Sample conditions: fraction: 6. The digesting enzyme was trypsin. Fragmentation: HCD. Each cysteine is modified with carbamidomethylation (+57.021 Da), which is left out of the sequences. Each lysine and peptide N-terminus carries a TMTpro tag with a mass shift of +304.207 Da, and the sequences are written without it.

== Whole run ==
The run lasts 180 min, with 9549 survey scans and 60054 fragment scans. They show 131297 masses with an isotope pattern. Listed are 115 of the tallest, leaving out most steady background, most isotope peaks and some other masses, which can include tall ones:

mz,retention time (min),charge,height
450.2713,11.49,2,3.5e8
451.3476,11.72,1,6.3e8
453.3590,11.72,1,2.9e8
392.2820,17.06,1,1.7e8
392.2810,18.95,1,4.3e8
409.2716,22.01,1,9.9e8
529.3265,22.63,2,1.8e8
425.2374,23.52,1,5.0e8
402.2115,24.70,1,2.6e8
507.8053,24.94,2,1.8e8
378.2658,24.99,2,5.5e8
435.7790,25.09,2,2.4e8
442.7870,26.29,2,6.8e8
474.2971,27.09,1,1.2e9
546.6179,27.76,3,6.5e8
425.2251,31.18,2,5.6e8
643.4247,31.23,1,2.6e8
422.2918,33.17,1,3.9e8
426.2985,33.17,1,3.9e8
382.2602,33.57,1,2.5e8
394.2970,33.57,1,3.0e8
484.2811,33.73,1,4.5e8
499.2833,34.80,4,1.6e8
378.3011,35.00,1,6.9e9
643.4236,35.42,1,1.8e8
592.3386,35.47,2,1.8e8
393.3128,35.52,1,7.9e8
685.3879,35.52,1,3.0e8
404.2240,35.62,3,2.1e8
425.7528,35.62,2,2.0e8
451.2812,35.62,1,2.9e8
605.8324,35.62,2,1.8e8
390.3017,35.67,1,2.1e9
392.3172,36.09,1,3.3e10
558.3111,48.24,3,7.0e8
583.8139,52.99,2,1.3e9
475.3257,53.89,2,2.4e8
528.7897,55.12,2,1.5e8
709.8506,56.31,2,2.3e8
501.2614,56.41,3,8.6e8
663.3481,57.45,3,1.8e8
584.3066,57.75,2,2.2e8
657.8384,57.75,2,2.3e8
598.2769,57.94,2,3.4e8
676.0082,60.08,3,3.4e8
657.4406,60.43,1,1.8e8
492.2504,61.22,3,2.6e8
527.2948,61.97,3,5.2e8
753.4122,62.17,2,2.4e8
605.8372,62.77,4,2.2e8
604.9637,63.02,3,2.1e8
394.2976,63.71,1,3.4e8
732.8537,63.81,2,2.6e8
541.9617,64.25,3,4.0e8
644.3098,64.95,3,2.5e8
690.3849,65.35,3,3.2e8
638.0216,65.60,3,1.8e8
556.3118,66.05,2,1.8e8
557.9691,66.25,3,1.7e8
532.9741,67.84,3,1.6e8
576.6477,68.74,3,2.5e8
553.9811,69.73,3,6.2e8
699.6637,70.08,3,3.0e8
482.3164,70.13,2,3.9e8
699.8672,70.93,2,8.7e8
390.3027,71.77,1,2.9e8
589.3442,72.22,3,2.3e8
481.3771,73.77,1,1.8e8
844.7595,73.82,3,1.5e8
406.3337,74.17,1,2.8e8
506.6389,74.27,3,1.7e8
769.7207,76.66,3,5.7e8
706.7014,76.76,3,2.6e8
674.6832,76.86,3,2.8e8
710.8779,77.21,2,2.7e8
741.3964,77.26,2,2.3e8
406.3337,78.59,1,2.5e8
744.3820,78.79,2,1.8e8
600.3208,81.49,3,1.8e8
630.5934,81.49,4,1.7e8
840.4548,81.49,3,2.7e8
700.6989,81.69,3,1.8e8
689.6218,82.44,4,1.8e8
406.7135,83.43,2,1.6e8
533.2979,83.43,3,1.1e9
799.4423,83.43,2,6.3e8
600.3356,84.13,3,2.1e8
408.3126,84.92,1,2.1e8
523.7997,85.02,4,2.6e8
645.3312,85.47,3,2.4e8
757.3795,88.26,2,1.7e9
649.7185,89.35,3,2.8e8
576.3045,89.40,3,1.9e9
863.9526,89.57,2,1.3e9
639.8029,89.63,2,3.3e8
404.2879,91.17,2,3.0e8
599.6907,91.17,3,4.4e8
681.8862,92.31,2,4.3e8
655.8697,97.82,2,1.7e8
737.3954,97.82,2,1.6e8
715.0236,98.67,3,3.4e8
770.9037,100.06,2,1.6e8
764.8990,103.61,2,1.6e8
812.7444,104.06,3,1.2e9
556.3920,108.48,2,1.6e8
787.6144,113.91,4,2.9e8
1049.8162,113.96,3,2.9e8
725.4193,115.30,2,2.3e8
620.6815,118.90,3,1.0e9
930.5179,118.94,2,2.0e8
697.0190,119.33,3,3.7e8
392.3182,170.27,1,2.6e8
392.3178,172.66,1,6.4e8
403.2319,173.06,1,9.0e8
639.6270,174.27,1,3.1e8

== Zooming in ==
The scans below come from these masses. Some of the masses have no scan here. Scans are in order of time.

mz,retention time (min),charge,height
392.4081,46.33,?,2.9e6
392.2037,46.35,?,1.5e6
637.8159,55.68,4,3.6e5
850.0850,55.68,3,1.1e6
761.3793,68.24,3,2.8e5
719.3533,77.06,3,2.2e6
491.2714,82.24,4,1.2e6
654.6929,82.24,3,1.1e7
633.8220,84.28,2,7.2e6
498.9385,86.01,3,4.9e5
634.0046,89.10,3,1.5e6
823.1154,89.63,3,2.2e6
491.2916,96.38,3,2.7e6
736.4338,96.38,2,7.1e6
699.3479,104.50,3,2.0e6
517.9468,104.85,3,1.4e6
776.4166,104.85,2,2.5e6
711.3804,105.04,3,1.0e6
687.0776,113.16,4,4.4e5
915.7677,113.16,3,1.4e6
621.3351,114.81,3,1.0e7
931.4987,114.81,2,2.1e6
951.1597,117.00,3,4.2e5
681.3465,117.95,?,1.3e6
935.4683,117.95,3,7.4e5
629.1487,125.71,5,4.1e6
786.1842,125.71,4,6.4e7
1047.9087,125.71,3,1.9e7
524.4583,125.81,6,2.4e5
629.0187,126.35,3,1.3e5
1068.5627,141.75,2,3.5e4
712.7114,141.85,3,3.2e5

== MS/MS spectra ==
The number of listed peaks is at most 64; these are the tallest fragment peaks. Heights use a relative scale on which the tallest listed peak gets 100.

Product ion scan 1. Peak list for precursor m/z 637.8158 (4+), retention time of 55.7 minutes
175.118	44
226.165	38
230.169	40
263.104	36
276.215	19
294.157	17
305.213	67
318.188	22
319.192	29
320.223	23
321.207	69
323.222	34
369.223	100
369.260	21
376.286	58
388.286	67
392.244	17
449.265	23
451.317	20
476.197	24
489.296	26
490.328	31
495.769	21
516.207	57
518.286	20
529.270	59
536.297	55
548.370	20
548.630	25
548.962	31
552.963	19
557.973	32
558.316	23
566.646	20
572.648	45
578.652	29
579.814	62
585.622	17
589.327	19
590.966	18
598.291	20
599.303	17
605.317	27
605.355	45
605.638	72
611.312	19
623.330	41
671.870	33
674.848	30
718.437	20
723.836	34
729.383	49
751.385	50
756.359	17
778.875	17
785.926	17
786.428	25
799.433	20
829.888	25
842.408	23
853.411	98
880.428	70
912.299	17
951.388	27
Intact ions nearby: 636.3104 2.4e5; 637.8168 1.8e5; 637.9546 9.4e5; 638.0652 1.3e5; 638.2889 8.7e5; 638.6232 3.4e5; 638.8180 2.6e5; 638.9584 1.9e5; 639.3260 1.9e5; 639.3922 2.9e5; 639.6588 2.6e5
Putative peptide: SGSSQELDGKPSAS(ph)PQER
Probability: 98%
Peak annotations: 175.118 = y1, 305.213 = cleaved tag, 392.244 = b1, 449.265 = b2, 476.197 = y8++, 518.286 = b3-H2O, 529.270 = y4, 536.297 = b3, 598.291 = y5-H3PO4, 605.317 = b4-H2O, 605.355 = internal DGK, 623.330 = b4, 671.870 = y10-H3PO4++, 718.437 = internal LDGK, 729.383 = y11-H3PO4++, 751.385 = b5, 756.359 = y7-H3PO4, 785.926 = y12-H3PO4++, 786.428 = y12-H3PO4++ M+1, 799.433 = b10++, 853.411 = y8-H3PO4, 880.428 = b6, 951.388 = y8

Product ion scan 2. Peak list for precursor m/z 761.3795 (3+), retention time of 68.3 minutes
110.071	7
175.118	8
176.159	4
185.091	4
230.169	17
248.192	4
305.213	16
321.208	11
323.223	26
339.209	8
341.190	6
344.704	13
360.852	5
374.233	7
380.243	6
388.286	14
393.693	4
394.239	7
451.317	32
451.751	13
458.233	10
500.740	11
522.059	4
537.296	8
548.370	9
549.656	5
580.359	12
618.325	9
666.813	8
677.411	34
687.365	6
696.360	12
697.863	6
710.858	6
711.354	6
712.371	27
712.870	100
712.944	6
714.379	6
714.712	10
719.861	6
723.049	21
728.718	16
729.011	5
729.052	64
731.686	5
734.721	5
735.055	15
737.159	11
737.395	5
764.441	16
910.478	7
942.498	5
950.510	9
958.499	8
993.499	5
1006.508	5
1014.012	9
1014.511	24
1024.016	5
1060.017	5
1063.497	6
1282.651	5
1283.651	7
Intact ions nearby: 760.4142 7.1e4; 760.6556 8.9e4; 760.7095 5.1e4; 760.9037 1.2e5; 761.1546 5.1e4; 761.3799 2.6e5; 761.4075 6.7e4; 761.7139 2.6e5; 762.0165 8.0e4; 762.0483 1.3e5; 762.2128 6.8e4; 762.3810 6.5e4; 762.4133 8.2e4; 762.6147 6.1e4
Putative peptide: GRTS(ph)VDGFQGESPEK
Probability: 80%
Also possible: GRT(ph)SVDGFQGESPEK, probability 20%
Positional isomers that this scan does not fully resolve.
Peak annotations (best match): 305.213 = cleaved tag, 339.209 = y3++, 344.704 = b4-H3PO4++, 393.693 = b4++, 394.239 = b5-H3PO4++, 451.317 = y1, 451.751 = b6-H3PO4++, 500.740 = b6++, 580.359 = y2, 666.813 = b9++, 677.411 = y3, 710.858 = b11-H3PO4++, 711.354 = b11-H3PO4++ M+1, 728.718 = precursor-H3PO4+++, 764.441 = y4, 950.510 = y6, 1282.651 = y9, 1283.651 = y9 M+1

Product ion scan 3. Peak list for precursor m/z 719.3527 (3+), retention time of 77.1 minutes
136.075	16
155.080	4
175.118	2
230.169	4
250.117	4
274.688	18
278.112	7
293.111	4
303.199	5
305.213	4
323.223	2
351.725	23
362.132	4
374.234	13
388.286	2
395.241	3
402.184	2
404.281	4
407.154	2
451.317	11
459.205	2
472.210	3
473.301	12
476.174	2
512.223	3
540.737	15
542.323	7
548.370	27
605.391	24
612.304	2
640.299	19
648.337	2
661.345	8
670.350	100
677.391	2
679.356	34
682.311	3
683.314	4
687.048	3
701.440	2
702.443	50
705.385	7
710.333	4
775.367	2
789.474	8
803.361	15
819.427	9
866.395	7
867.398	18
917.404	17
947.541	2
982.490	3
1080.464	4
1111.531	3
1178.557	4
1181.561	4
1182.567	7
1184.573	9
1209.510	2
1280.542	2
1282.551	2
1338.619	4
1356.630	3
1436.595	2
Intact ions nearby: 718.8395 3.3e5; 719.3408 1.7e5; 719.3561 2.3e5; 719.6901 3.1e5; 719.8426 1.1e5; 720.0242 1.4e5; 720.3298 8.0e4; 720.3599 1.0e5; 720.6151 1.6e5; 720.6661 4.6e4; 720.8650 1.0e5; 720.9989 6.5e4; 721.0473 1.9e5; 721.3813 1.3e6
Putative peptide: S(ph)PAYNYESASPGPK
Probability: 98%
Peak annotations: 136.075 = Y immonium, 155.080 = internal PG, 250.117 = internal YN-CO, 274.688 = y2++, 278.112 = internal YN, 293.111 = internal YE, 303.199 = y3++, 305.213 = cleaved tag, 351.725 = y4++, 395.241 = y5++, 407.154 = internal NYE, 451.317 = y1, 472.210 = b1, 542.323 = b3-H3PO4, 548.370 = y2, 605.391 = y3, 612.304 = a3, 640.299 = b3, 702.443 = y4, 705.385 = b4-H3PO4, 775.367 = a4, 789.474 = y5, 803.361 = b4, 819.427 = b5-H3PO4, 917.404 = b5, 947.541 = y7, 982.490 = b6-H3PO4, 1080.464 = b6, 1111.531 = b7-H3PO4, 1209.510 = b7, 1356.630 = b10-H3PO4, 1436.595 = b10-H2O

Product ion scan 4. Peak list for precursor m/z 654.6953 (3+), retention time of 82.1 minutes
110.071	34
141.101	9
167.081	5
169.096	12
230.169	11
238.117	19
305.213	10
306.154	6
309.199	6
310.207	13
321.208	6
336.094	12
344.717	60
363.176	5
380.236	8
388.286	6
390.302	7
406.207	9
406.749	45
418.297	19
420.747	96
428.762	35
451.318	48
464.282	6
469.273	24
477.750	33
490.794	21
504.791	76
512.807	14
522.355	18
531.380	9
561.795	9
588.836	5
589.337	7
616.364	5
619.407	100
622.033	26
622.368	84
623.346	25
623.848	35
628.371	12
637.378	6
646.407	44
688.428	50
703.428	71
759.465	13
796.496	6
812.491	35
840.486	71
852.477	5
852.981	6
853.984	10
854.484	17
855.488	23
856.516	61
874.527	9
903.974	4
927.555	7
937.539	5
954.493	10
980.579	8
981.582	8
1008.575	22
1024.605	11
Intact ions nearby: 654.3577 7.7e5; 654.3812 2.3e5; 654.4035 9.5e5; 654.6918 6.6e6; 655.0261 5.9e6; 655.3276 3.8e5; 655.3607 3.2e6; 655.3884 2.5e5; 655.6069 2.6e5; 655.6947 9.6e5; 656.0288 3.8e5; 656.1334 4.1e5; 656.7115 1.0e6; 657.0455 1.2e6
Putative peptide: LLDGHPAPAS(ph)PAK
Probability: 99%
Peak annotations: 110.071 = H immonium, 141.101 = internal PA-CO, 169.096 = internal PA, 305.213 = cleaved tag, 306.154 = internal HPA, 310.207 = y3++, 336.094 = internal PAS(ph), 344.717 = y4-H3PO4++, 363.176 = internal GHPA, 380.236 = y5-H3PO4++, 390.302 = a1, 418.297 = b1, 420.747 = b5++, 428.762 = y6-H3PO4++, 451.318 = y1, 464.282 = y7-H3PO4++, 469.273 = b6++, 477.750 = y6++, 504.791 = b7++, 512.807 = y8-H3PO4++, 522.355 = y2, 531.380 = b2, 561.795 = y8++, 588.836 = b9++, 589.337 = b9++ M+1, 619.407 = y3, 622.033 = precursor-H3PO4+++, 623.346 = b10-H3PO4++, 623.848 = b10-H3PO4++ M+1, 646.407 = b3, 688.428 = y4-H3PO4, 703.428 = b4, 759.465 = y5-H3PO4, 812.491 = a5, 840.486 = b5, 856.516 = y6-H3PO4, 927.555 = y7-H3PO4, 937.539 = b6, 954.493 = y6, 980.579 = a7, 981.582 = a7 M+1, 1008.575 = b7, 1024.605 = y8-H3PO4

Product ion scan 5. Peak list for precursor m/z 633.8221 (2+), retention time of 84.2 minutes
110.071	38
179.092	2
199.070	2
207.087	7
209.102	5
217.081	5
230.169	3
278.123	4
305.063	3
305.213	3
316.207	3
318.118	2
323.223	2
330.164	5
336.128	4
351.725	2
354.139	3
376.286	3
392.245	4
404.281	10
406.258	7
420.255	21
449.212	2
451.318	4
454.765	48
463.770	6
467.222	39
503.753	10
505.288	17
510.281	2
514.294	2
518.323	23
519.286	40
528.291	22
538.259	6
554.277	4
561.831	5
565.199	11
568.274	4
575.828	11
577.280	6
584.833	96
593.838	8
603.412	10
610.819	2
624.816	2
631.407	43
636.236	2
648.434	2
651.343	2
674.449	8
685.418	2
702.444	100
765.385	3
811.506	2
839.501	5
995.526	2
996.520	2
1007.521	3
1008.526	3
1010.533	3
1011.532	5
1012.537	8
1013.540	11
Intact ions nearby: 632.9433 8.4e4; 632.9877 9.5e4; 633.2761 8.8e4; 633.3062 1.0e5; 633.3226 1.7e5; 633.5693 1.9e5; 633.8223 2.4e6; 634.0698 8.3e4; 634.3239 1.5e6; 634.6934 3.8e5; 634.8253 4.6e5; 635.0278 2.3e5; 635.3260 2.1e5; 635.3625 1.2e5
Putative peptide: VNLAHS(ph)EI
Probability: 99%
Peak annotations: 110.071 = H immonium, 209.102 = internal AH, 305.063 = internal HS(ph), 305.213 = cleaved tag, 330.164 = y3-H3PO4, 376.286 = a1, 404.281 = b1, 420.255 = b5++, 454.765 = b6-H3PO4++, 467.222 = y4-H3PO4, 503.753 = b6++, 518.323 = b2, 519.286 = b7-H3PO4++, 538.259 = y5-H3PO4, 565.199 = y4, 568.274 = b7++, 584.833 = precursor-H3PO4++, 603.412 = a3, 624.816 = precursor-H2O++, 631.407 = b3, 636.236 = y5, 651.343 = y6-H3PO4, 674.449 = a4, 685.418 = b4-NH3, 702.444 = b4, 765.385 = y7-H3PO4, 811.506 = a5, 839.501 = b5

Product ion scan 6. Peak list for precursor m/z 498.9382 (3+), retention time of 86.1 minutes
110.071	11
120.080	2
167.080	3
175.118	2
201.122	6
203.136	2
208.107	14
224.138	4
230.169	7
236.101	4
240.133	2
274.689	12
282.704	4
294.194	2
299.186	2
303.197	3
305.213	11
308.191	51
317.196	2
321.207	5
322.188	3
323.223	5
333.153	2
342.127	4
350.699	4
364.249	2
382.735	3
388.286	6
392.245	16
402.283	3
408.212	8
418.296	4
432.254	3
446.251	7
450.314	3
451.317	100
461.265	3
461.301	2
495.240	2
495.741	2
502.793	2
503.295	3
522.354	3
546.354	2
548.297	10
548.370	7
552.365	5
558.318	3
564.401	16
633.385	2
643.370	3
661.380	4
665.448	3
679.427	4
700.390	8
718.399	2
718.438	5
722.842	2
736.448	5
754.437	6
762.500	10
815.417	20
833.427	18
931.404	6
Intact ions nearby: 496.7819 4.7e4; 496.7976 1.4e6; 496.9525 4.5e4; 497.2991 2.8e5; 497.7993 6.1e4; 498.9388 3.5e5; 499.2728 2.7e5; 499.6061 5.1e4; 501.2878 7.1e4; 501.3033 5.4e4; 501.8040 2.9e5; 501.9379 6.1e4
Putative peptide: SLGS(ph)SDLK
Probability: 60%
Also possible: SLGSS(ph)DLK, probability 35%
Positional isomers that this scan does not fully resolve.
Peak annotations (best match): 282.704 = y2++, 305.213 = cleaved tag, 364.249 = a1, 392.245 = b1, 451.317 = y1, 495.741 = y6++, 503.295 = y7-H3PO4++, 564.401 = y2, 679.427 = y3, 718.399 = b5-H3PO4, 833.427 = b6-H3PO4, 931.404 = b6

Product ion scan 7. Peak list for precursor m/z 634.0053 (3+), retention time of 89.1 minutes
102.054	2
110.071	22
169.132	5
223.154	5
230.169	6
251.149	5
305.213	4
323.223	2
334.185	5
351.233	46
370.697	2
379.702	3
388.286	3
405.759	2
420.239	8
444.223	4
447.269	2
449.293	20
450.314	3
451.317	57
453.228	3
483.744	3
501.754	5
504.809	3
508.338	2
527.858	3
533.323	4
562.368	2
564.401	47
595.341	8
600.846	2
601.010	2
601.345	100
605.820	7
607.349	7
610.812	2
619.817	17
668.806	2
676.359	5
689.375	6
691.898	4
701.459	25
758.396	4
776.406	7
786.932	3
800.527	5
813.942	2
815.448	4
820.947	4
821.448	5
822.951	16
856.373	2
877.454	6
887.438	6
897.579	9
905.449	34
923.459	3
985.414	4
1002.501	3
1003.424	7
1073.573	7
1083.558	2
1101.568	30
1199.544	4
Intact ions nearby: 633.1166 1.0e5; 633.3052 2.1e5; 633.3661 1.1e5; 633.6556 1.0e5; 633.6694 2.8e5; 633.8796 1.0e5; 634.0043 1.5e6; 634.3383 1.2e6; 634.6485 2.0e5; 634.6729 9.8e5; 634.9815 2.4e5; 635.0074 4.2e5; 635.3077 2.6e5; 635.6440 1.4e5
Putative peptide: DLS(ph)SSEPVHIK
Probability: 90%
Also possible: DLSS(ph)SEPVHIK, probability 5%
Positional isomers that this scan does not fully resolve.
Peak annotations (best match): 102.054 = E immonium, 110.071 = H immonium, 223.154 = internal HI-CO, 251.149 = internal HI, 305.213 = cleaved tag, 334.185 = internal PVH, 351.233 = y3++, 420.239 = b1, 447.269 = internal PVHI, 449.293 = y5++, 451.317 = y1, 504.809 = y6-H2O++, 533.323 = b2, 564.401 = y2, 600.846 = y8++, 601.345 = precursor-H3PO4+++, 619.817 = b9-H3PO4++, 668.806 = b9++, 676.359 = b10-H3PO4++, 689.375 = b4-H3PO4, 691.898 = y10-H3PO4++, 701.459 = y3, 776.406 = b5-H3PO4, 800.527 = y4, 856.373 = b5-H2O, 897.579 = y5, 905.449 = b6-H3PO4, 985.414 = b6-H2O, 1002.501 = b7-H3PO4, 1003.424 = b6, 1101.568 = b8-H3PO4, 1199.544 = b8

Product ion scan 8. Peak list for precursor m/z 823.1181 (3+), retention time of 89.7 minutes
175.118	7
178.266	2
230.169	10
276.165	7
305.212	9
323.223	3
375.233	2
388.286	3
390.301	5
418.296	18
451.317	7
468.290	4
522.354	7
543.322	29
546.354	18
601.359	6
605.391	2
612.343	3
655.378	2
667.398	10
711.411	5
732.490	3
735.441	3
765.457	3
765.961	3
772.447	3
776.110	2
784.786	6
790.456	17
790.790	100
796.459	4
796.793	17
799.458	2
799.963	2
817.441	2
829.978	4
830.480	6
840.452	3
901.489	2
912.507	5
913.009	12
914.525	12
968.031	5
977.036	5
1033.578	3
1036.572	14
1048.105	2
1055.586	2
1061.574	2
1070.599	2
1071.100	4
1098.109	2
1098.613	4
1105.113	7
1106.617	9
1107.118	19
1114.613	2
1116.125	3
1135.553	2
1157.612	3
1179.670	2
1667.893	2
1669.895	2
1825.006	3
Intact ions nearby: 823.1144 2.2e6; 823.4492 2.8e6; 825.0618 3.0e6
Putative peptide: IQPEEKPVEVS(ph)PAVTR
Probability: 99%
Peak annotations: 175.118 = y1, 276.165 = y2, 305.212 = cleaved tag, 375.233 = y3, 390.301 = a1, 418.296 = b1, 543.322 = y5, 546.354 = b2, 612.343 = y6-H3PO4, 667.398 = b6++, 711.411 = y7-H3PO4, 765.457 = b8++, 765.961 = b8++ M+1, 772.447 = b4, 790.456 = precursor-H3PO4+++, 799.458 = y12-H3PO4++, 799.963 = y12-H3PO4++ M+1, 817.441 = precursor-NH3+++, 829.978 = b9++, 830.480 = b9++ M+1, 840.452 = y8-H3PO4, 901.489 = b5, 912.507 = y14-H3PO4++, 1036.572 = y10-H3PO4

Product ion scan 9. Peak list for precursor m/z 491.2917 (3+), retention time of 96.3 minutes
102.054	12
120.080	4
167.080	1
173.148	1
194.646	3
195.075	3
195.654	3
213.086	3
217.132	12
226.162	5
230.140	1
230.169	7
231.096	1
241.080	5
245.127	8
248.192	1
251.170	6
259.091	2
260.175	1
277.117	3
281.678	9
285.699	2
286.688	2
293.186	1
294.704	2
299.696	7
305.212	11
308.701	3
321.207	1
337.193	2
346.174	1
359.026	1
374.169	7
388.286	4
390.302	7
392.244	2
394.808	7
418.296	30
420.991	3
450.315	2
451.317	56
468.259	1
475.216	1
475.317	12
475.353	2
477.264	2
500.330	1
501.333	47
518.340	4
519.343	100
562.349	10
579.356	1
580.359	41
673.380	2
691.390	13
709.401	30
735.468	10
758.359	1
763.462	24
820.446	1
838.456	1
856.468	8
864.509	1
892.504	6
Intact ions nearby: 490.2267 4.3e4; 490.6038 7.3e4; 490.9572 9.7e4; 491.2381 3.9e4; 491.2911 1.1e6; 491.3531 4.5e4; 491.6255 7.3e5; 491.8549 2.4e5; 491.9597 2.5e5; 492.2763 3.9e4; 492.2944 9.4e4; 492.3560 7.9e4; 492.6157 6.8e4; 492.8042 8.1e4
Putative peptide: ITPFEEK
Probability: 99%
Peak annotations: 102.054 = E immonium, 120.080 = F immonium, 217.132 = internal PF-CO, 226.162 = y1++, 231.096 = internal EE-CO, 241.080 = internal EE-H2O, 245.127 = internal PF, 259.091 = internal EE, 277.117 = internal FE, 281.678 = y2-H2O++, 305.212 = cleaved tag, 346.174 = internal TPF, 374.169 = internal PFE, 390.302 = a1, 418.296 = b1, 451.317 = y1, 468.259 = y5-H2O++, 475.216 = internal TPFE, 477.264 = y5++, 501.333 = b2-H2O, 519.343 = b2, 562.349 = y2-H2O, 580.359 = y2, 691.390 = y3-H2O, 709.401 = y3, 735.468 = a4, 763.462 = b4, 838.456 = y4-H2O, 856.468 = y4, 864.509 = a5, 892.504 = b5

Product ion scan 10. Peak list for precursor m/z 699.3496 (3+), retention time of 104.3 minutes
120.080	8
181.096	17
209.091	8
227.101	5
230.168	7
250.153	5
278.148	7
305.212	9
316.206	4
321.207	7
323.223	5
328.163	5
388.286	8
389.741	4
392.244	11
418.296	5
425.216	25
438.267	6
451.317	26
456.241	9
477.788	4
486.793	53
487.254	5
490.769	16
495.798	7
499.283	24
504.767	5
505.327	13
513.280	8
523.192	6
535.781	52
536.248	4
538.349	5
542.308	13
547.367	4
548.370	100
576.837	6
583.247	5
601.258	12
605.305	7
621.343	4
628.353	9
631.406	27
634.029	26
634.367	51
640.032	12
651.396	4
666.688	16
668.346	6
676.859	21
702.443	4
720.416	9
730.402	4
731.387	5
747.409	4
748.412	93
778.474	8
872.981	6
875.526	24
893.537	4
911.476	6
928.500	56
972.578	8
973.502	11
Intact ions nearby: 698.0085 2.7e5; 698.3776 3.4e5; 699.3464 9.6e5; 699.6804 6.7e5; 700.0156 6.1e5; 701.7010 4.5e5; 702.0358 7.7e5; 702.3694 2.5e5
Putative peptide: SLENPT(ph)PPFT(ph)PK
Probability: 99%
Peak annotations: 120.080 = F immonium, 305.212 = cleaved tag, 316.206 = y3-H3PO4++, 389.741 = y4-H3PO4++, 392.244 = b1, 438.267 = y5-H3PO4++, 451.317 = y1, 486.793 = y6-H3PO4++, 487.254 = y5++, 505.327 = b2, 523.192 = internal T(ph)PPF, 535.781 = y6++, 548.370 = y2, 631.406 = y3-H3PO4, 634.367 = b3, 666.688 = precursor-H3PO4+++, 720.416 = a4, 730.402 = b4-H2O, 731.387 = b4-NH3, 748.412 = b4, 778.474 = y4-H3PO4, 875.526 = y5-H3PO4, 928.500 = b6-H3PO4, 972.578 = y6-H3PO4, 973.502 = y5

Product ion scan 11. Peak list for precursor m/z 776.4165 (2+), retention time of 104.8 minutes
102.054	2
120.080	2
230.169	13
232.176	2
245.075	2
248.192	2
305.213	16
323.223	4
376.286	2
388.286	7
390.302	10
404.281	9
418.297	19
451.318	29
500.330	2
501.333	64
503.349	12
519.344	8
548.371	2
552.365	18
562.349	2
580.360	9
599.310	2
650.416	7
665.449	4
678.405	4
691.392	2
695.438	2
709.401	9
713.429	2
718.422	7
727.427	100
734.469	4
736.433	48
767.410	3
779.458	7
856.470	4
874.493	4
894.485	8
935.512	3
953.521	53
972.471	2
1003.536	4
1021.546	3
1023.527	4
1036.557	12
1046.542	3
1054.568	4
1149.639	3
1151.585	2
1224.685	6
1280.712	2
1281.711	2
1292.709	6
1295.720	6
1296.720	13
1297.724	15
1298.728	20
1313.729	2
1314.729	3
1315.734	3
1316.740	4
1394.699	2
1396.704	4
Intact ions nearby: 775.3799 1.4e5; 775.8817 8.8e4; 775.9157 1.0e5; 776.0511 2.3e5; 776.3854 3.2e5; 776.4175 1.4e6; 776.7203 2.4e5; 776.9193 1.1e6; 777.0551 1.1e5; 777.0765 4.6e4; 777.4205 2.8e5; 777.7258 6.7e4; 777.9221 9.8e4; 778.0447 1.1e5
Compared with scan 9, the neutral mass is about 79.97 Da heavier. The peaks in common include that scan's b1, y1, y2, y3 and y4. Shifted by that mass: scan 9's b2 to 599.310, b5 to 972.471.
Putative peptide: IT(ph)PFEEK
Probability: 99%
Peak annotations: 102.054 = E immonium, 120.080 = F immonium, 305.213 = cleaved tag, 390.302 = a1, 418.297 = b1, 451.318 = y1, 501.333 = b2-H3PO4, 562.349 = y2-H2O, 580.360 = y2, 599.310 = b2, 691.392 = y3-H2O, 709.401 = y3, 727.427 = precursor-H3PO4++, 767.410 = precursor-H2O++, 856.470 = y4, 874.493 = b5-H3PO4, 935.512 = y5-H2O, 953.521 = y5, 972.471 = b5, 1003.536 = b6-H3PO4, 1036.557 = y6-H3PO4

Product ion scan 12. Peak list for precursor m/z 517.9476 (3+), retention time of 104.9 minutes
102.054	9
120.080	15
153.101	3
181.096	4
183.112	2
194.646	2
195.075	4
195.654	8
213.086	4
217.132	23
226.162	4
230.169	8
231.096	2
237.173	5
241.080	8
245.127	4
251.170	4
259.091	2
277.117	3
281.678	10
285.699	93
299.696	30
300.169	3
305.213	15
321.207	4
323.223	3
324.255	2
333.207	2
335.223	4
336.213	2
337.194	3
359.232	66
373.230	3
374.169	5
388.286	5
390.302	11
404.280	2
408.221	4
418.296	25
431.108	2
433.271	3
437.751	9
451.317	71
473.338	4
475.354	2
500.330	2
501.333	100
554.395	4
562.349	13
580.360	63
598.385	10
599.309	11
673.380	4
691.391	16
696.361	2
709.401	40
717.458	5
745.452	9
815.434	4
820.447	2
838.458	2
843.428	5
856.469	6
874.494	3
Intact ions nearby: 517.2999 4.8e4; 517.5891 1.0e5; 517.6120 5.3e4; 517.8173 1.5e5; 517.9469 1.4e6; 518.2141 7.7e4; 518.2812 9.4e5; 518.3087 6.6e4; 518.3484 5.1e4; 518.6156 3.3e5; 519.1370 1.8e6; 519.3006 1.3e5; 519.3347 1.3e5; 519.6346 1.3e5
Same neutral mass as scan 11, at another charge and at about the same time. The peaks in common include scan 11's b1, b2, y1, y2, y3 and y4.
Putative peptide: IT(ph)PFEEK
Probability: 99%
Peak annotations: 102.054 = E immonium, 120.080 = F immonium, 217.132 = internal PF-CO, 226.162 = y1++, 231.096 = internal EE-CO, 241.080 = internal EE-H2O, 245.127 = internal PF, 259.091 = internal EE, 277.117 = internal FE, 281.678 = y2-H2O++, 305.213 = cleaved tag, 374.169 = internal PFE, 390.302 = a1, 418.296 = b1, 451.317 = y1, 501.333 = b2-H3PO4, 562.349 = y2-H2O, 580.360 = y2, 598.385 = b3-H3PO4, 599.309 = b2, 691.391 = y3-H2O, 696.361 = b3, 709.401 = y3, 745.452 = b4-H3PO4, 815.434 = a4, 838.458 = y4-H2O, 843.428 = b4, 856.469 = y4, 874.494 = b5-H3PO4

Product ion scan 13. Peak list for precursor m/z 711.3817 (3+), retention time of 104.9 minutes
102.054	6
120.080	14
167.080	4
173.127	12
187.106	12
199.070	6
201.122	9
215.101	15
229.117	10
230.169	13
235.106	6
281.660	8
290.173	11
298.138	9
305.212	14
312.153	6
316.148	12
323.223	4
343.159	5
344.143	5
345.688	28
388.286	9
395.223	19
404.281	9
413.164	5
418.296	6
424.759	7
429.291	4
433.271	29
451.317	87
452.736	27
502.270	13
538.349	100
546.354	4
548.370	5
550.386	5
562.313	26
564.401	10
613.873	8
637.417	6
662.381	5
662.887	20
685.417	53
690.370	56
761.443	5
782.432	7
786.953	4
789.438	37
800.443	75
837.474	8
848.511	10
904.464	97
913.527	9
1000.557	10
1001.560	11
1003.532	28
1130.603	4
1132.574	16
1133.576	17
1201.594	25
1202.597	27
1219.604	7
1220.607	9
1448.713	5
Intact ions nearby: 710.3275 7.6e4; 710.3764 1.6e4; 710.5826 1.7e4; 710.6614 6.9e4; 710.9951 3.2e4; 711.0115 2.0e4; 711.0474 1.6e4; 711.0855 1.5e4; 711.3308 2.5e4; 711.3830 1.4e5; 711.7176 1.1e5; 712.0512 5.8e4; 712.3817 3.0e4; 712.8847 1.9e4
Putative peptide: QEQVDVESIDFSK
Probability: 99%
Peak annotations: 102.054 = E immonium, 120.080 = F immonium, 173.127 = internal SI-CO, 187.106 = internal VD-CO, 201.122 = internal SI, 215.101 = internal VD, 229.117 = internal VE, 235.106 = internal FS, 298.138 = internal VES-H2O, 305.212 = cleaved tag, 316.148 = internal VES, 343.159 = internal QVD, 344.143 = internal DVE, 433.271 = b1, 451.317 = y1, 538.349 = y2, 562.313 = b2, 662.381 = a3, 685.417 = y3, 690.370 = b3, 761.443 = a4, 782.432 = y4-H2O, 789.438 = b4, 800.443 = y4, 904.464 = b5, 913.527 = y5, 1000.557 = y6, 1001.560 = y6 M+1, 1003.532 = b6, 1132.574 = b7, 1133.576 = b7 M+1, 1201.594 = b8-H2O, 1202.597 = b8-H2O M+1, 1219.604 = b8, 1220.607 = b8 M+1

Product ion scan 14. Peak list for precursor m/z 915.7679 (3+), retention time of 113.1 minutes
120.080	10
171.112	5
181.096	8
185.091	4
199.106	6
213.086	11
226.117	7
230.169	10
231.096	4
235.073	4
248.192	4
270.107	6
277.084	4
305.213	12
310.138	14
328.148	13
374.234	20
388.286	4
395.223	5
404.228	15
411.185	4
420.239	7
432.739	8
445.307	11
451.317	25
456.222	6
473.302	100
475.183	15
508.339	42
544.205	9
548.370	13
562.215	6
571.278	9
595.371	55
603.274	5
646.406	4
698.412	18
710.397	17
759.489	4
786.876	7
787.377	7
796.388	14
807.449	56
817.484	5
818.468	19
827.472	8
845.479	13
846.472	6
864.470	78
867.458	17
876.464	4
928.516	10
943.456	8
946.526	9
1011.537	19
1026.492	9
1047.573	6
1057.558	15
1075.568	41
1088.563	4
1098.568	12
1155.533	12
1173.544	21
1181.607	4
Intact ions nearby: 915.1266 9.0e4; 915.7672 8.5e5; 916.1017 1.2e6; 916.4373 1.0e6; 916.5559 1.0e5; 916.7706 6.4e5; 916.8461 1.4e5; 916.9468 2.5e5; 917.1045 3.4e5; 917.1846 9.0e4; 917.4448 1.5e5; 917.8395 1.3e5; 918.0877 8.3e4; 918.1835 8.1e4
Putative peptide: S(ph)VPQFTEPTEM(ox)SFGPDSGK
Probability: 98%
Peak annotations: 120.080 = F immonium, 171.112 = internal PT-CO, 181.096 = internal PT-H2O, 185.091 = internal PD-CO, 199.106 = internal PT, 213.086 = internal PD, 226.117 = internal PQ, 231.096 = internal TE, 235.073 = internal M(ox)S, 270.107 = internal GPD, 277.084 = internal EM(ox), 305.213 = cleaved tag, 310.138 = internal TEP-H2O, 328.148 = internal TEP, 395.223 = y5-H2O++, 404.228 = y5++, 432.739 = y6++, 451.317 = y1, 473.302 = b2-H3PO4, 475.183 = internal PTEM(ox), 508.339 = y2, 562.215 = internal PTEM(ox)S, 571.278 = b2, 595.371 = y3, 603.274 = internal PQFTE, 698.412 = b4-H3PO4, 710.397 = y4, 786.876 = y12++, 787.377 = y12++ M+1, 796.388 = b4, 807.449 = y5, 845.479 = b5-H3PO4, 864.470 = y6, 943.456 = b5, 946.526 = b6-H3PO4, 1011.537 = y7, 1026.492 = b6-H2O, 1075.568 = b7-H3PO4, 1098.568 = y8, 1155.533 = b7-H2O, 1173.544 = b7, 1181.607 = y9-CH4SO

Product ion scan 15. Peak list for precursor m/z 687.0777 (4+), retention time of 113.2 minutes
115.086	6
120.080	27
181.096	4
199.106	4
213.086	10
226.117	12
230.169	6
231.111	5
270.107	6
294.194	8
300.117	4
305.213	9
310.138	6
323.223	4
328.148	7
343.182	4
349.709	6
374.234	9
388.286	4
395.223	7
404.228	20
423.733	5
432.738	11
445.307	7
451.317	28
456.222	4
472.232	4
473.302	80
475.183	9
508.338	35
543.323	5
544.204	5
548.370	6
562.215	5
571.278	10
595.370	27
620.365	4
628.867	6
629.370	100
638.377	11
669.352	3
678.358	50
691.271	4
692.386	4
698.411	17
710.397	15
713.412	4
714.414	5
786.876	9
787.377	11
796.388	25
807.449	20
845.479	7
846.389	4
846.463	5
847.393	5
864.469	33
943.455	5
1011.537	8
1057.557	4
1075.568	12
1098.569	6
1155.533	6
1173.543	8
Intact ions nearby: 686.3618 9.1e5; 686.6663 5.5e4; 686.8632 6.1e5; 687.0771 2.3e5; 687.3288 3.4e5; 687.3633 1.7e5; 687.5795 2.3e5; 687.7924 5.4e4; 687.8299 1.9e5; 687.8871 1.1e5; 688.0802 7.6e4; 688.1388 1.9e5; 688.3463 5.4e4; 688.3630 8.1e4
The same neutral mass as scan 14, at another charge and at about the same time. Shared peaks include that scan's y4, y5, y5++, y6, y6++, y7, y8 and y12++.
Putative peptide: S(ph)VPQFTEPTEM(ox)SFGPDSGK
Probability: 99%
Peak annotations: 120.080 = F immonium, 181.096 = internal PT-H2O, 199.106 = internal PT, 213.086 = internal PD, 226.117 = internal PQ, 270.107 = internal GPD, 300.117 = internal PDS, 305.213 = cleaved tag, 310.138 = internal TEP-H2O, 328.148 = internal TEP, 395.223 = y5-H2O++, 404.228 = y5++, 423.733 = y6-H2O++, 432.738 = y6++, 451.317 = y1, 473.302 = b2-H3PO4, 475.183 = internal PTEM(ox), 508.338 = y2, 562.215 = internal PTEM(ox)S, 571.278 = b2, 595.370 = y3, 692.386 = y4-H2O, 698.411 = b4-H3PO4, 710.397 = y4, 786.876 = y12++, 787.377 = y12++ M+1, 796.388 = b4, 807.449 = y5, 845.479 = b5-H3PO4, 846.463 = y6-H2O, 864.469 = y6, 943.455 = b5, 1011.537 = y7, 1075.568 = b7-H3PO4, 1098.569 = y8, 1155.533 = b7-H2O, 1173.543 = b7

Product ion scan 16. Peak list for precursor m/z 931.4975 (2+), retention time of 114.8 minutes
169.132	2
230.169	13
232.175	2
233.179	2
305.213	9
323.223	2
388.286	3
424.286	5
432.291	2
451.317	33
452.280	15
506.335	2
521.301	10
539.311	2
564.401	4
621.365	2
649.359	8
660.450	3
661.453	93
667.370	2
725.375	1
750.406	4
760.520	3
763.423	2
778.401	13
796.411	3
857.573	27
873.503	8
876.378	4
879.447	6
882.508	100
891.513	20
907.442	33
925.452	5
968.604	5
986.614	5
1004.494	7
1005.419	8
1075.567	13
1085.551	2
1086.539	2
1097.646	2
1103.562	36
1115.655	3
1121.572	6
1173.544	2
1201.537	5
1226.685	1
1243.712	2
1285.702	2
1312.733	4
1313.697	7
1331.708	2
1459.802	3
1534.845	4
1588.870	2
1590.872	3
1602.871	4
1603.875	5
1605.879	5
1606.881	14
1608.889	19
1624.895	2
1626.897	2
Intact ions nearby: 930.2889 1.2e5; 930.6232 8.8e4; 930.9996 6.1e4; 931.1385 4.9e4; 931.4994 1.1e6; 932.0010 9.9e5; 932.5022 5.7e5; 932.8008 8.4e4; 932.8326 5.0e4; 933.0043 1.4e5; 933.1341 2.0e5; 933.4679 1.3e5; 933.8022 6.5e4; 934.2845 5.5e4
Putative peptide: FS(ph)QEEPVPLK
Probability: 98%
Peak annotations: 305.213 = cleaved tag, 424.286 = a1, 451.317 = y1, 452.280 = b1, 521.301 = b2-H3PO4, 564.401 = y2, 649.359 = b3-H3PO4, 661.453 = y3, 760.520 = y4, 778.401 = b4-H3PO4, 857.573 = y5, 876.378 = b4, 882.508 = precursor-H3PO4++, 907.442 = b5-H3PO4, 968.604 = y6-H2O, 986.614 = y6, 1004.494 = b6-H3PO4, 1005.419 = b5, 1097.646 = y7-H2O, 1103.562 = b7-H3PO4, 1115.655 = y7, 1173.544 = a7, 1201.537 = b7, 1226.685 = y8-NH3, 1243.712 = y8, 1312.733 = y9-H3PO4, 1313.697 = b9-H3PO4

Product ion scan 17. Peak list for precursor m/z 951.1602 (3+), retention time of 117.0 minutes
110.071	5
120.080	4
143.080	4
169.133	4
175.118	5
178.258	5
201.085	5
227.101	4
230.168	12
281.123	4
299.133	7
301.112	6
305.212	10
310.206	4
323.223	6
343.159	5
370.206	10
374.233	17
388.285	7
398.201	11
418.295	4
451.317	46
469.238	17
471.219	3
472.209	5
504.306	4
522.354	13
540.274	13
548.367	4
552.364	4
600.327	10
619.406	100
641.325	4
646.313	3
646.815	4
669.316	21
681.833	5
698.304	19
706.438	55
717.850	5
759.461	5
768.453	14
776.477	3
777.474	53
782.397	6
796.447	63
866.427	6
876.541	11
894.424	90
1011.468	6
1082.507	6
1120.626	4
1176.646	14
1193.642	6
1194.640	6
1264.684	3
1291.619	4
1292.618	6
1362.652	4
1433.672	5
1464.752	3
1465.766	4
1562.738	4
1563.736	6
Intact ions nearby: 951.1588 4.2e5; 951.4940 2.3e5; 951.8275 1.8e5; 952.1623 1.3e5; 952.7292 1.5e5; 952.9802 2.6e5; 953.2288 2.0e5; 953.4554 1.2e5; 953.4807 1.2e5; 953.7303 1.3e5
Putative peptide: S(ph)PEPVPGSGVAAEIGGDAVASPAK
Probability: 99%
Peak annotations: 143.080 = internal AA, 201.085 = internal AE, 227.101 = internal PE, 299.133 = internal PGSG, 301.112 = internal GGDA, 305.212 = cleaved tag, 310.206 = y3++, 343.159 = internal IGGD, 398.201 = internal PGSGV, 451.317 = y1, 469.238 = internal PGSGVA, 472.209 = b1, 522.354 = y2, 600.327 = b3-H3PO4, 619.406 = y3, 698.304 = b3, 706.438 = y4, 759.461 = y5-H2O, 777.474 = y5, 796.447 = b5-H3PO4, 866.427 = a5, 876.541 = y6, 894.424 = b5, 1176.646 = y10, 1193.642 = b10-H3PO4, 1194.640 = b10-H3PO4 M+1, 1264.684 = b11-H3PO4, 1291.619 = b10, 1292.618 = b10 M+1, 1362.652 = b11, 1464.752 = b13-H3PO4, 1465.766 = b13-H3PO4 M+1, 1562.738 = b13, 1563.736 = b13 M+1

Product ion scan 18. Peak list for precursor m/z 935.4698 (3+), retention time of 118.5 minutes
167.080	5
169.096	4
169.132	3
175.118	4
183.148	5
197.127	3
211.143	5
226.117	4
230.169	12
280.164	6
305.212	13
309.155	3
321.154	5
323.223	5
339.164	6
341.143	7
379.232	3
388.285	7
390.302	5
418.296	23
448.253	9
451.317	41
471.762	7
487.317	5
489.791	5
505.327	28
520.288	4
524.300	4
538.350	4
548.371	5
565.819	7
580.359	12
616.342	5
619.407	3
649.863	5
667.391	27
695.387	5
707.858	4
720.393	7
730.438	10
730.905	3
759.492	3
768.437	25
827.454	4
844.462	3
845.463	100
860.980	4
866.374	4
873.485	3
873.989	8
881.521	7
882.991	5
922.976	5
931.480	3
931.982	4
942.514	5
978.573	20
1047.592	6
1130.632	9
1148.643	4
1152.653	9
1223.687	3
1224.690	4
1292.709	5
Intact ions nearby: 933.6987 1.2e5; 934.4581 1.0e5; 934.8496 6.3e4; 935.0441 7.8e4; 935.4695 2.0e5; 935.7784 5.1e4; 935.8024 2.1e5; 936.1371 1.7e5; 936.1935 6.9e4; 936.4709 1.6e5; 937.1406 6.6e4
Putative peptide: LSPQDPPLAS(ph)PATS(ph)PLTSEK
Probability: 98%
Peak annotations: 169.096 = internal PA, 183.148 = internal PL-CO, 211.143 = internal PL, 226.117 = internal PQ, 305.212 = cleaved tag, 341.143 = internal PQD, 379.232 = internal PPLA, 390.302 = a1, 418.296 = b1, 451.317 = y1, 487.317 = b2-H2O, 489.791 = y6++, 505.327 = b2, 524.300 = y7-H3PO4++, 580.359 = y2, 667.391 = y3, 707.858 = y10++, 730.438 = b4, 768.437 = y4, 827.454 = b5-H2O, 845.463 = b5, 881.521 = y5, 931.480 = y15-H3PO4++, 931.982 = y15-H3PO4++ M+1, 942.514 = b6, 978.573 = y6, 1047.592 = y7-H3PO4, 1148.643 = y8-H3PO4, 1152.653 = b8, 1223.687 = b9, 1224.690 = b9 M+1, 1292.709 = b10-H3PO4

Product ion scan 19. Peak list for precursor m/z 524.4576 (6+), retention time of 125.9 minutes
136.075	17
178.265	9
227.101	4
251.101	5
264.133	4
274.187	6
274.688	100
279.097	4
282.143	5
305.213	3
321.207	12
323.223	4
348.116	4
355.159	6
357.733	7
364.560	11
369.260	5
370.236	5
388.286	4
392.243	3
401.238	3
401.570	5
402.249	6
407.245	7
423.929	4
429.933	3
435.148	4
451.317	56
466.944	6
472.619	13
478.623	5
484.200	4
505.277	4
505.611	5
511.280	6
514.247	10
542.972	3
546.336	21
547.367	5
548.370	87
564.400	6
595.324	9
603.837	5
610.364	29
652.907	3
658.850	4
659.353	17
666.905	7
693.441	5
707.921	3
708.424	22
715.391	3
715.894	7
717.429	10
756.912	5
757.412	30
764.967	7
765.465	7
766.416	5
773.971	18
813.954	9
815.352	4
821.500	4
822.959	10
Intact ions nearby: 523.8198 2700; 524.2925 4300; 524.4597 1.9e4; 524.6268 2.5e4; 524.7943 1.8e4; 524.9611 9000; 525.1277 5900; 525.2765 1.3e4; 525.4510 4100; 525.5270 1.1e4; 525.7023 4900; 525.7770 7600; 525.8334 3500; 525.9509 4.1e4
Putative peptide: KLS(ph)GDQITLPTTVDYSSVPK
Probability: 85%
Peak annotations: 136.075 = Y immonium, 251.101 = internal YS, 274.688 = y2++, 279.097 = internal DY, 305.213 = cleaved tag, 369.260 = b1++, 402.249 = y5-H2O++, 451.317 = y1, 514.247 = internal PTTVD, 546.336 = b5-H3PO4++, 548.370 = y2, 595.324 = b5++, 610.364 = b6-H3PO4++, 659.353 = b6++, 666.905 = b7-H3PO4++, 715.894 = b7++, 717.429 = b8-H3PO4++, 757.412 = b8-H2O++, 766.416 = b8++, 773.971 = b9-H3PO4++, 813.954 = b9-H2O++, 821.500 = y5, 822.959 = b9++

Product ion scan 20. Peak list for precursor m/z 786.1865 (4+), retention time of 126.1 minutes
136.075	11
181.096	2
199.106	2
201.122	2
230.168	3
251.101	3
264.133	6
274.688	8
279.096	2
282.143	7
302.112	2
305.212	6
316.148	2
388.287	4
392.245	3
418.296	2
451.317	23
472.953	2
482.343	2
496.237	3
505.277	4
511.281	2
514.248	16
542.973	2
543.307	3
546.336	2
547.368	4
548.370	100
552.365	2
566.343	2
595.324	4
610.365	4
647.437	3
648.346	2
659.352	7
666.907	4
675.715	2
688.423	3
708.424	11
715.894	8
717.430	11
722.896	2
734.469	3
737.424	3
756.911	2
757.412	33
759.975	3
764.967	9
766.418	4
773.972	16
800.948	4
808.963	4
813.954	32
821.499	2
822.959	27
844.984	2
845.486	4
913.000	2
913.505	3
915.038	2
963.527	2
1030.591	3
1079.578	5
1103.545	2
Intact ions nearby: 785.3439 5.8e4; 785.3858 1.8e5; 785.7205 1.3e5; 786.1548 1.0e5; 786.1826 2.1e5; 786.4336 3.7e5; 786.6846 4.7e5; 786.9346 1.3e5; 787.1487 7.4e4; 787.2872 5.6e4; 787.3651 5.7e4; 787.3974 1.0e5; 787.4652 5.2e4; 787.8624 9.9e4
The same neutral mass as scan 19, at another charge and at about the same time. Recurring here: that scan's b6++, b7++, b8++, b9++, y1, y2, y2++ and y5.
Putative peptide: KLS(ph)GDQITLPTTVDYSSVPK
Probability: 95%
Peak annotations: 136.075 = Y immonium, 181.096 = internal PT-H2O, 199.106 = internal PT, 201.122 = internal TV, 251.101 = internal YS, 274.688 = y2++, 279.096 = internal DY, 305.212 = cleaved tag, 316.148 = internal TVD, 451.317 = y1, 514.248 = internal PTTVD, 546.336 = b5-H3PO4++, 548.370 = y2, 595.324 = b5++, 610.365 = b6-H3PO4++, 647.437 = y3, 659.352 = b6++, 666.907 = b7-H3PO4++, 715.894 = b7++, 717.430 = b8-H3PO4++, 734.469 = y4, 757.412 = b8-H2O++, 766.418 = b8++, 773.972 = b9-H3PO4++, 813.954 = b9-H2O++, 821.499 = y5, 822.959 = b9++, 963.527 = b12-H2O++, 1030.591 = b14-H3PO4++, 1079.578 = b14++

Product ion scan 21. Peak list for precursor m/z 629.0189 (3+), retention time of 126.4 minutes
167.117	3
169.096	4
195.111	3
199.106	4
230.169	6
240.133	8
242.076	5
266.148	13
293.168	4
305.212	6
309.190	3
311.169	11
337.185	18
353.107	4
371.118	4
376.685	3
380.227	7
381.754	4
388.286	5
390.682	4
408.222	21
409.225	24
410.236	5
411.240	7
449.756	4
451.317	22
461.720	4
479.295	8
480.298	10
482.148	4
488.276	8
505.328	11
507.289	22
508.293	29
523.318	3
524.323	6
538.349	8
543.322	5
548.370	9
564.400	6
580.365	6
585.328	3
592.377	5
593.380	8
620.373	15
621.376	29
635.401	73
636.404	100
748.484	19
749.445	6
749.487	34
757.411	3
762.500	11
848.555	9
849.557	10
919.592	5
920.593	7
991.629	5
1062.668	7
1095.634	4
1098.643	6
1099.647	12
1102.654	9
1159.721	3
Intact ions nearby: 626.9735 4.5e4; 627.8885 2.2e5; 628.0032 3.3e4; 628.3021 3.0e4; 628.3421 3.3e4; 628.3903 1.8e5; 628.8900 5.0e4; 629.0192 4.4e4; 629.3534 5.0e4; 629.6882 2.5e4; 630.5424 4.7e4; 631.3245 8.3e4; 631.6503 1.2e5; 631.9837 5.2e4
Putative peptide: NS(ph)PPPFVPTLK
Probability: 75%
Peak annotations: 305.212 = cleaved tag, 381.754 = y4++, 451.317 = y1, 488.276 = b2-H3PO4, 564.400 = y2, 585.328 = b3-H3PO4, 762.500 = y4, 991.629 = y6-NH3

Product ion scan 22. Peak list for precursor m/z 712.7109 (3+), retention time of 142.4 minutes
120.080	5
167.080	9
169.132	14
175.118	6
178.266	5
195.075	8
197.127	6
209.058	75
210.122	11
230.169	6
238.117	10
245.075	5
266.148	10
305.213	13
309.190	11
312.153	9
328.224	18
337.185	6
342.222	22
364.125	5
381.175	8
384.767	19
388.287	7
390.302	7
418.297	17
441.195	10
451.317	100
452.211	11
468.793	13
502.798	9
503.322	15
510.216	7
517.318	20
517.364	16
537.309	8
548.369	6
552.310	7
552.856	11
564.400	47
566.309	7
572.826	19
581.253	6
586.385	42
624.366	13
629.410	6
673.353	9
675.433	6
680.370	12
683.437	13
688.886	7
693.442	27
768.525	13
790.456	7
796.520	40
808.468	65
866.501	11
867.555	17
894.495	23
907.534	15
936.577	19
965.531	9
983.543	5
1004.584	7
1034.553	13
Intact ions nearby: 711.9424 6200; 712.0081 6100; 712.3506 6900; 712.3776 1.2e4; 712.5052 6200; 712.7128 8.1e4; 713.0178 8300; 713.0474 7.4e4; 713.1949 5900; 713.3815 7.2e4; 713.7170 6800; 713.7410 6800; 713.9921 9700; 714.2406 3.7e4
Putative peptide: LVS(ph)PLAS(ph)PVDEIK
Probability: 99%
Peak annotations: 169.132 = internal PV-CO, 197.127 = internal PV, 245.075 = internal DE, 305.213 = cleaved tag, 312.153 = internal PVD, 364.125 = internal VS(ph)P, 390.302 = a1, 418.297 = b1, 441.195 = internal PVDE, 451.317 = y1, 502.798 = y6++, 517.364 = b2, 537.309 = y7-H3PO4++, 564.400 = y2, 572.826 = y8-H3PO4++, 586.385 = b3-H3PO4, 675.433 = y3-H2O, 683.437 = b4-H3PO4, 693.442 = y3, 790.456 = y4-H2O, 796.520 = b5-H3PO4, 808.468 = y4, 866.501 = a5, 867.555 = b6-H3PO4, 894.495 = b5, 907.534 = y5, 965.531 = b6, 1004.584 = y6, 1034.553 = b7-H3PO4

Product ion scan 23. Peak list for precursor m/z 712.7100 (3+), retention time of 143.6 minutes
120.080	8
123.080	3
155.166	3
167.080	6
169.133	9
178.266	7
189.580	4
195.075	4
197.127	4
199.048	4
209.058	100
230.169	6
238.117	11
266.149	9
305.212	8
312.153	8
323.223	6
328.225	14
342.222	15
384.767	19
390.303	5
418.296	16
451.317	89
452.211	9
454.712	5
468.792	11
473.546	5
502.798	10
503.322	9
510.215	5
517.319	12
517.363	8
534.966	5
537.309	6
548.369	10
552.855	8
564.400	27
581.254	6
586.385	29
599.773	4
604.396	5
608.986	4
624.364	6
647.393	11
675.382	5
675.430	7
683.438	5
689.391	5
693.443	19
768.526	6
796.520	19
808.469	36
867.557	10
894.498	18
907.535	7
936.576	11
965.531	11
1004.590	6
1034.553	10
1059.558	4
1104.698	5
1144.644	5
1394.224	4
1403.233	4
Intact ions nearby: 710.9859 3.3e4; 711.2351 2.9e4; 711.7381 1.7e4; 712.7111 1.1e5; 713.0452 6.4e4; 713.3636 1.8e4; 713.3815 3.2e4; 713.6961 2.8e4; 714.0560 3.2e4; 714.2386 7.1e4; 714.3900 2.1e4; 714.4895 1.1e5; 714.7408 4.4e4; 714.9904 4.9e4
Same precursor as scan 22. The peaks in common include scan 22's b6, y1, y2, y3, y4, y5, y6 and y6++.
Putative peptide: LVS(ph)PLAS(ph)PVDEIK
Probability: 85%
Peak annotations: 169.133 = internal PV-CO, 197.127 = internal PV, 305.212 = cleaved tag, 312.153 = internal PVD, 390.303 = a1, 418.296 = b1, 451.317 = y1, 502.798 = y6++, 517.363 = b2, 537.309 = y7-H3PO4++, 564.400 = y2, 586.385 = b3-H3PO4, 675.430 = y3-H2O, 683.438 = b4-H3PO4, 693.443 = y3, 796.520 = b5-H3PO4, 808.469 = y4, 867.557 = b6-H3PO4, 894.498 = b5, 907.535 = y5, 965.531 = b6, 1004.590 = y6, 1034.553 = b7-H3PO4, 1144.644 = y8-H3PO4

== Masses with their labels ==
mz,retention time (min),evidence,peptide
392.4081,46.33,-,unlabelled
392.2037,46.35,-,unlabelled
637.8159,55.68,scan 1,SGSSQELDGKPSAS(ph)PQER
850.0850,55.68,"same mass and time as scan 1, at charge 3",SGSSQELDGKPSAS(ph)PQER
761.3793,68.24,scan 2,GRTS(ph)VDGFQGESPEK (site uncertain)
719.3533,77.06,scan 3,S(ph)PAYNYESASPGPK
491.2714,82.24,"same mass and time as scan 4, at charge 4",LLDGHPAPAS(ph)PAK
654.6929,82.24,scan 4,LLDGHPAPAS(ph)PAK
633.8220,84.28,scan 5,VNLAHS(ph)EI
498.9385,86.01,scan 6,SLGS(ph)SDLK (site uncertain)
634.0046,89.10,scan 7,DLS(ph)SSEPVHIK (site uncertain)
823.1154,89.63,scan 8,IQPEEKPVEVS(ph)PAVTR
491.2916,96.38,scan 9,ITPFEEK
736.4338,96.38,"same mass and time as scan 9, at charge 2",ITPFEEK
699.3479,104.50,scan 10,SLENPT(ph)PPFT(ph)PK
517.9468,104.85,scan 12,IT(ph)PFEEK
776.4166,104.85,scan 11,IT(ph)PFEEK
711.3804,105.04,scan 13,QEQVDVESIDFSK
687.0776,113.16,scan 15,S(ph)VPQFTEPTEM(ox)SFGPDSGK
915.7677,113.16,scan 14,S(ph)VPQFTEPTEM(ox)SFGPDSGK
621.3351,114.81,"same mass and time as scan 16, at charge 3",FS(ph)QEEPVPLK
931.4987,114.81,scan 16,FS(ph)QEEPVPLK
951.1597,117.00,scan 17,S(ph)PEPVPGSGVAAEIGGDAVASPAK
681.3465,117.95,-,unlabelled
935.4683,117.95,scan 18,LSPQDPPLAS(ph)PATS(ph)PLTSEK
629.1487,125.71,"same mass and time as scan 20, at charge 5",KLS(ph)GDQITLPTTVDYSSVPK
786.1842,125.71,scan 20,KLS(ph)GDQITLPTTVDYSSVPK
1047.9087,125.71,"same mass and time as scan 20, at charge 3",KLS(ph)GDQITLPTTVDYSSVPK
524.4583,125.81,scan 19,KLS(ph)GDQITLPTTVDYSSVPK
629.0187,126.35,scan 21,NS(ph)PPPFVPTLK (uncertain)
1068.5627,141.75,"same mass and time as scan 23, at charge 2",LVS(ph)PLAS(ph)PVDEIK
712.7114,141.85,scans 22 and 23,LVS(ph)PLAS(ph)PVDEIK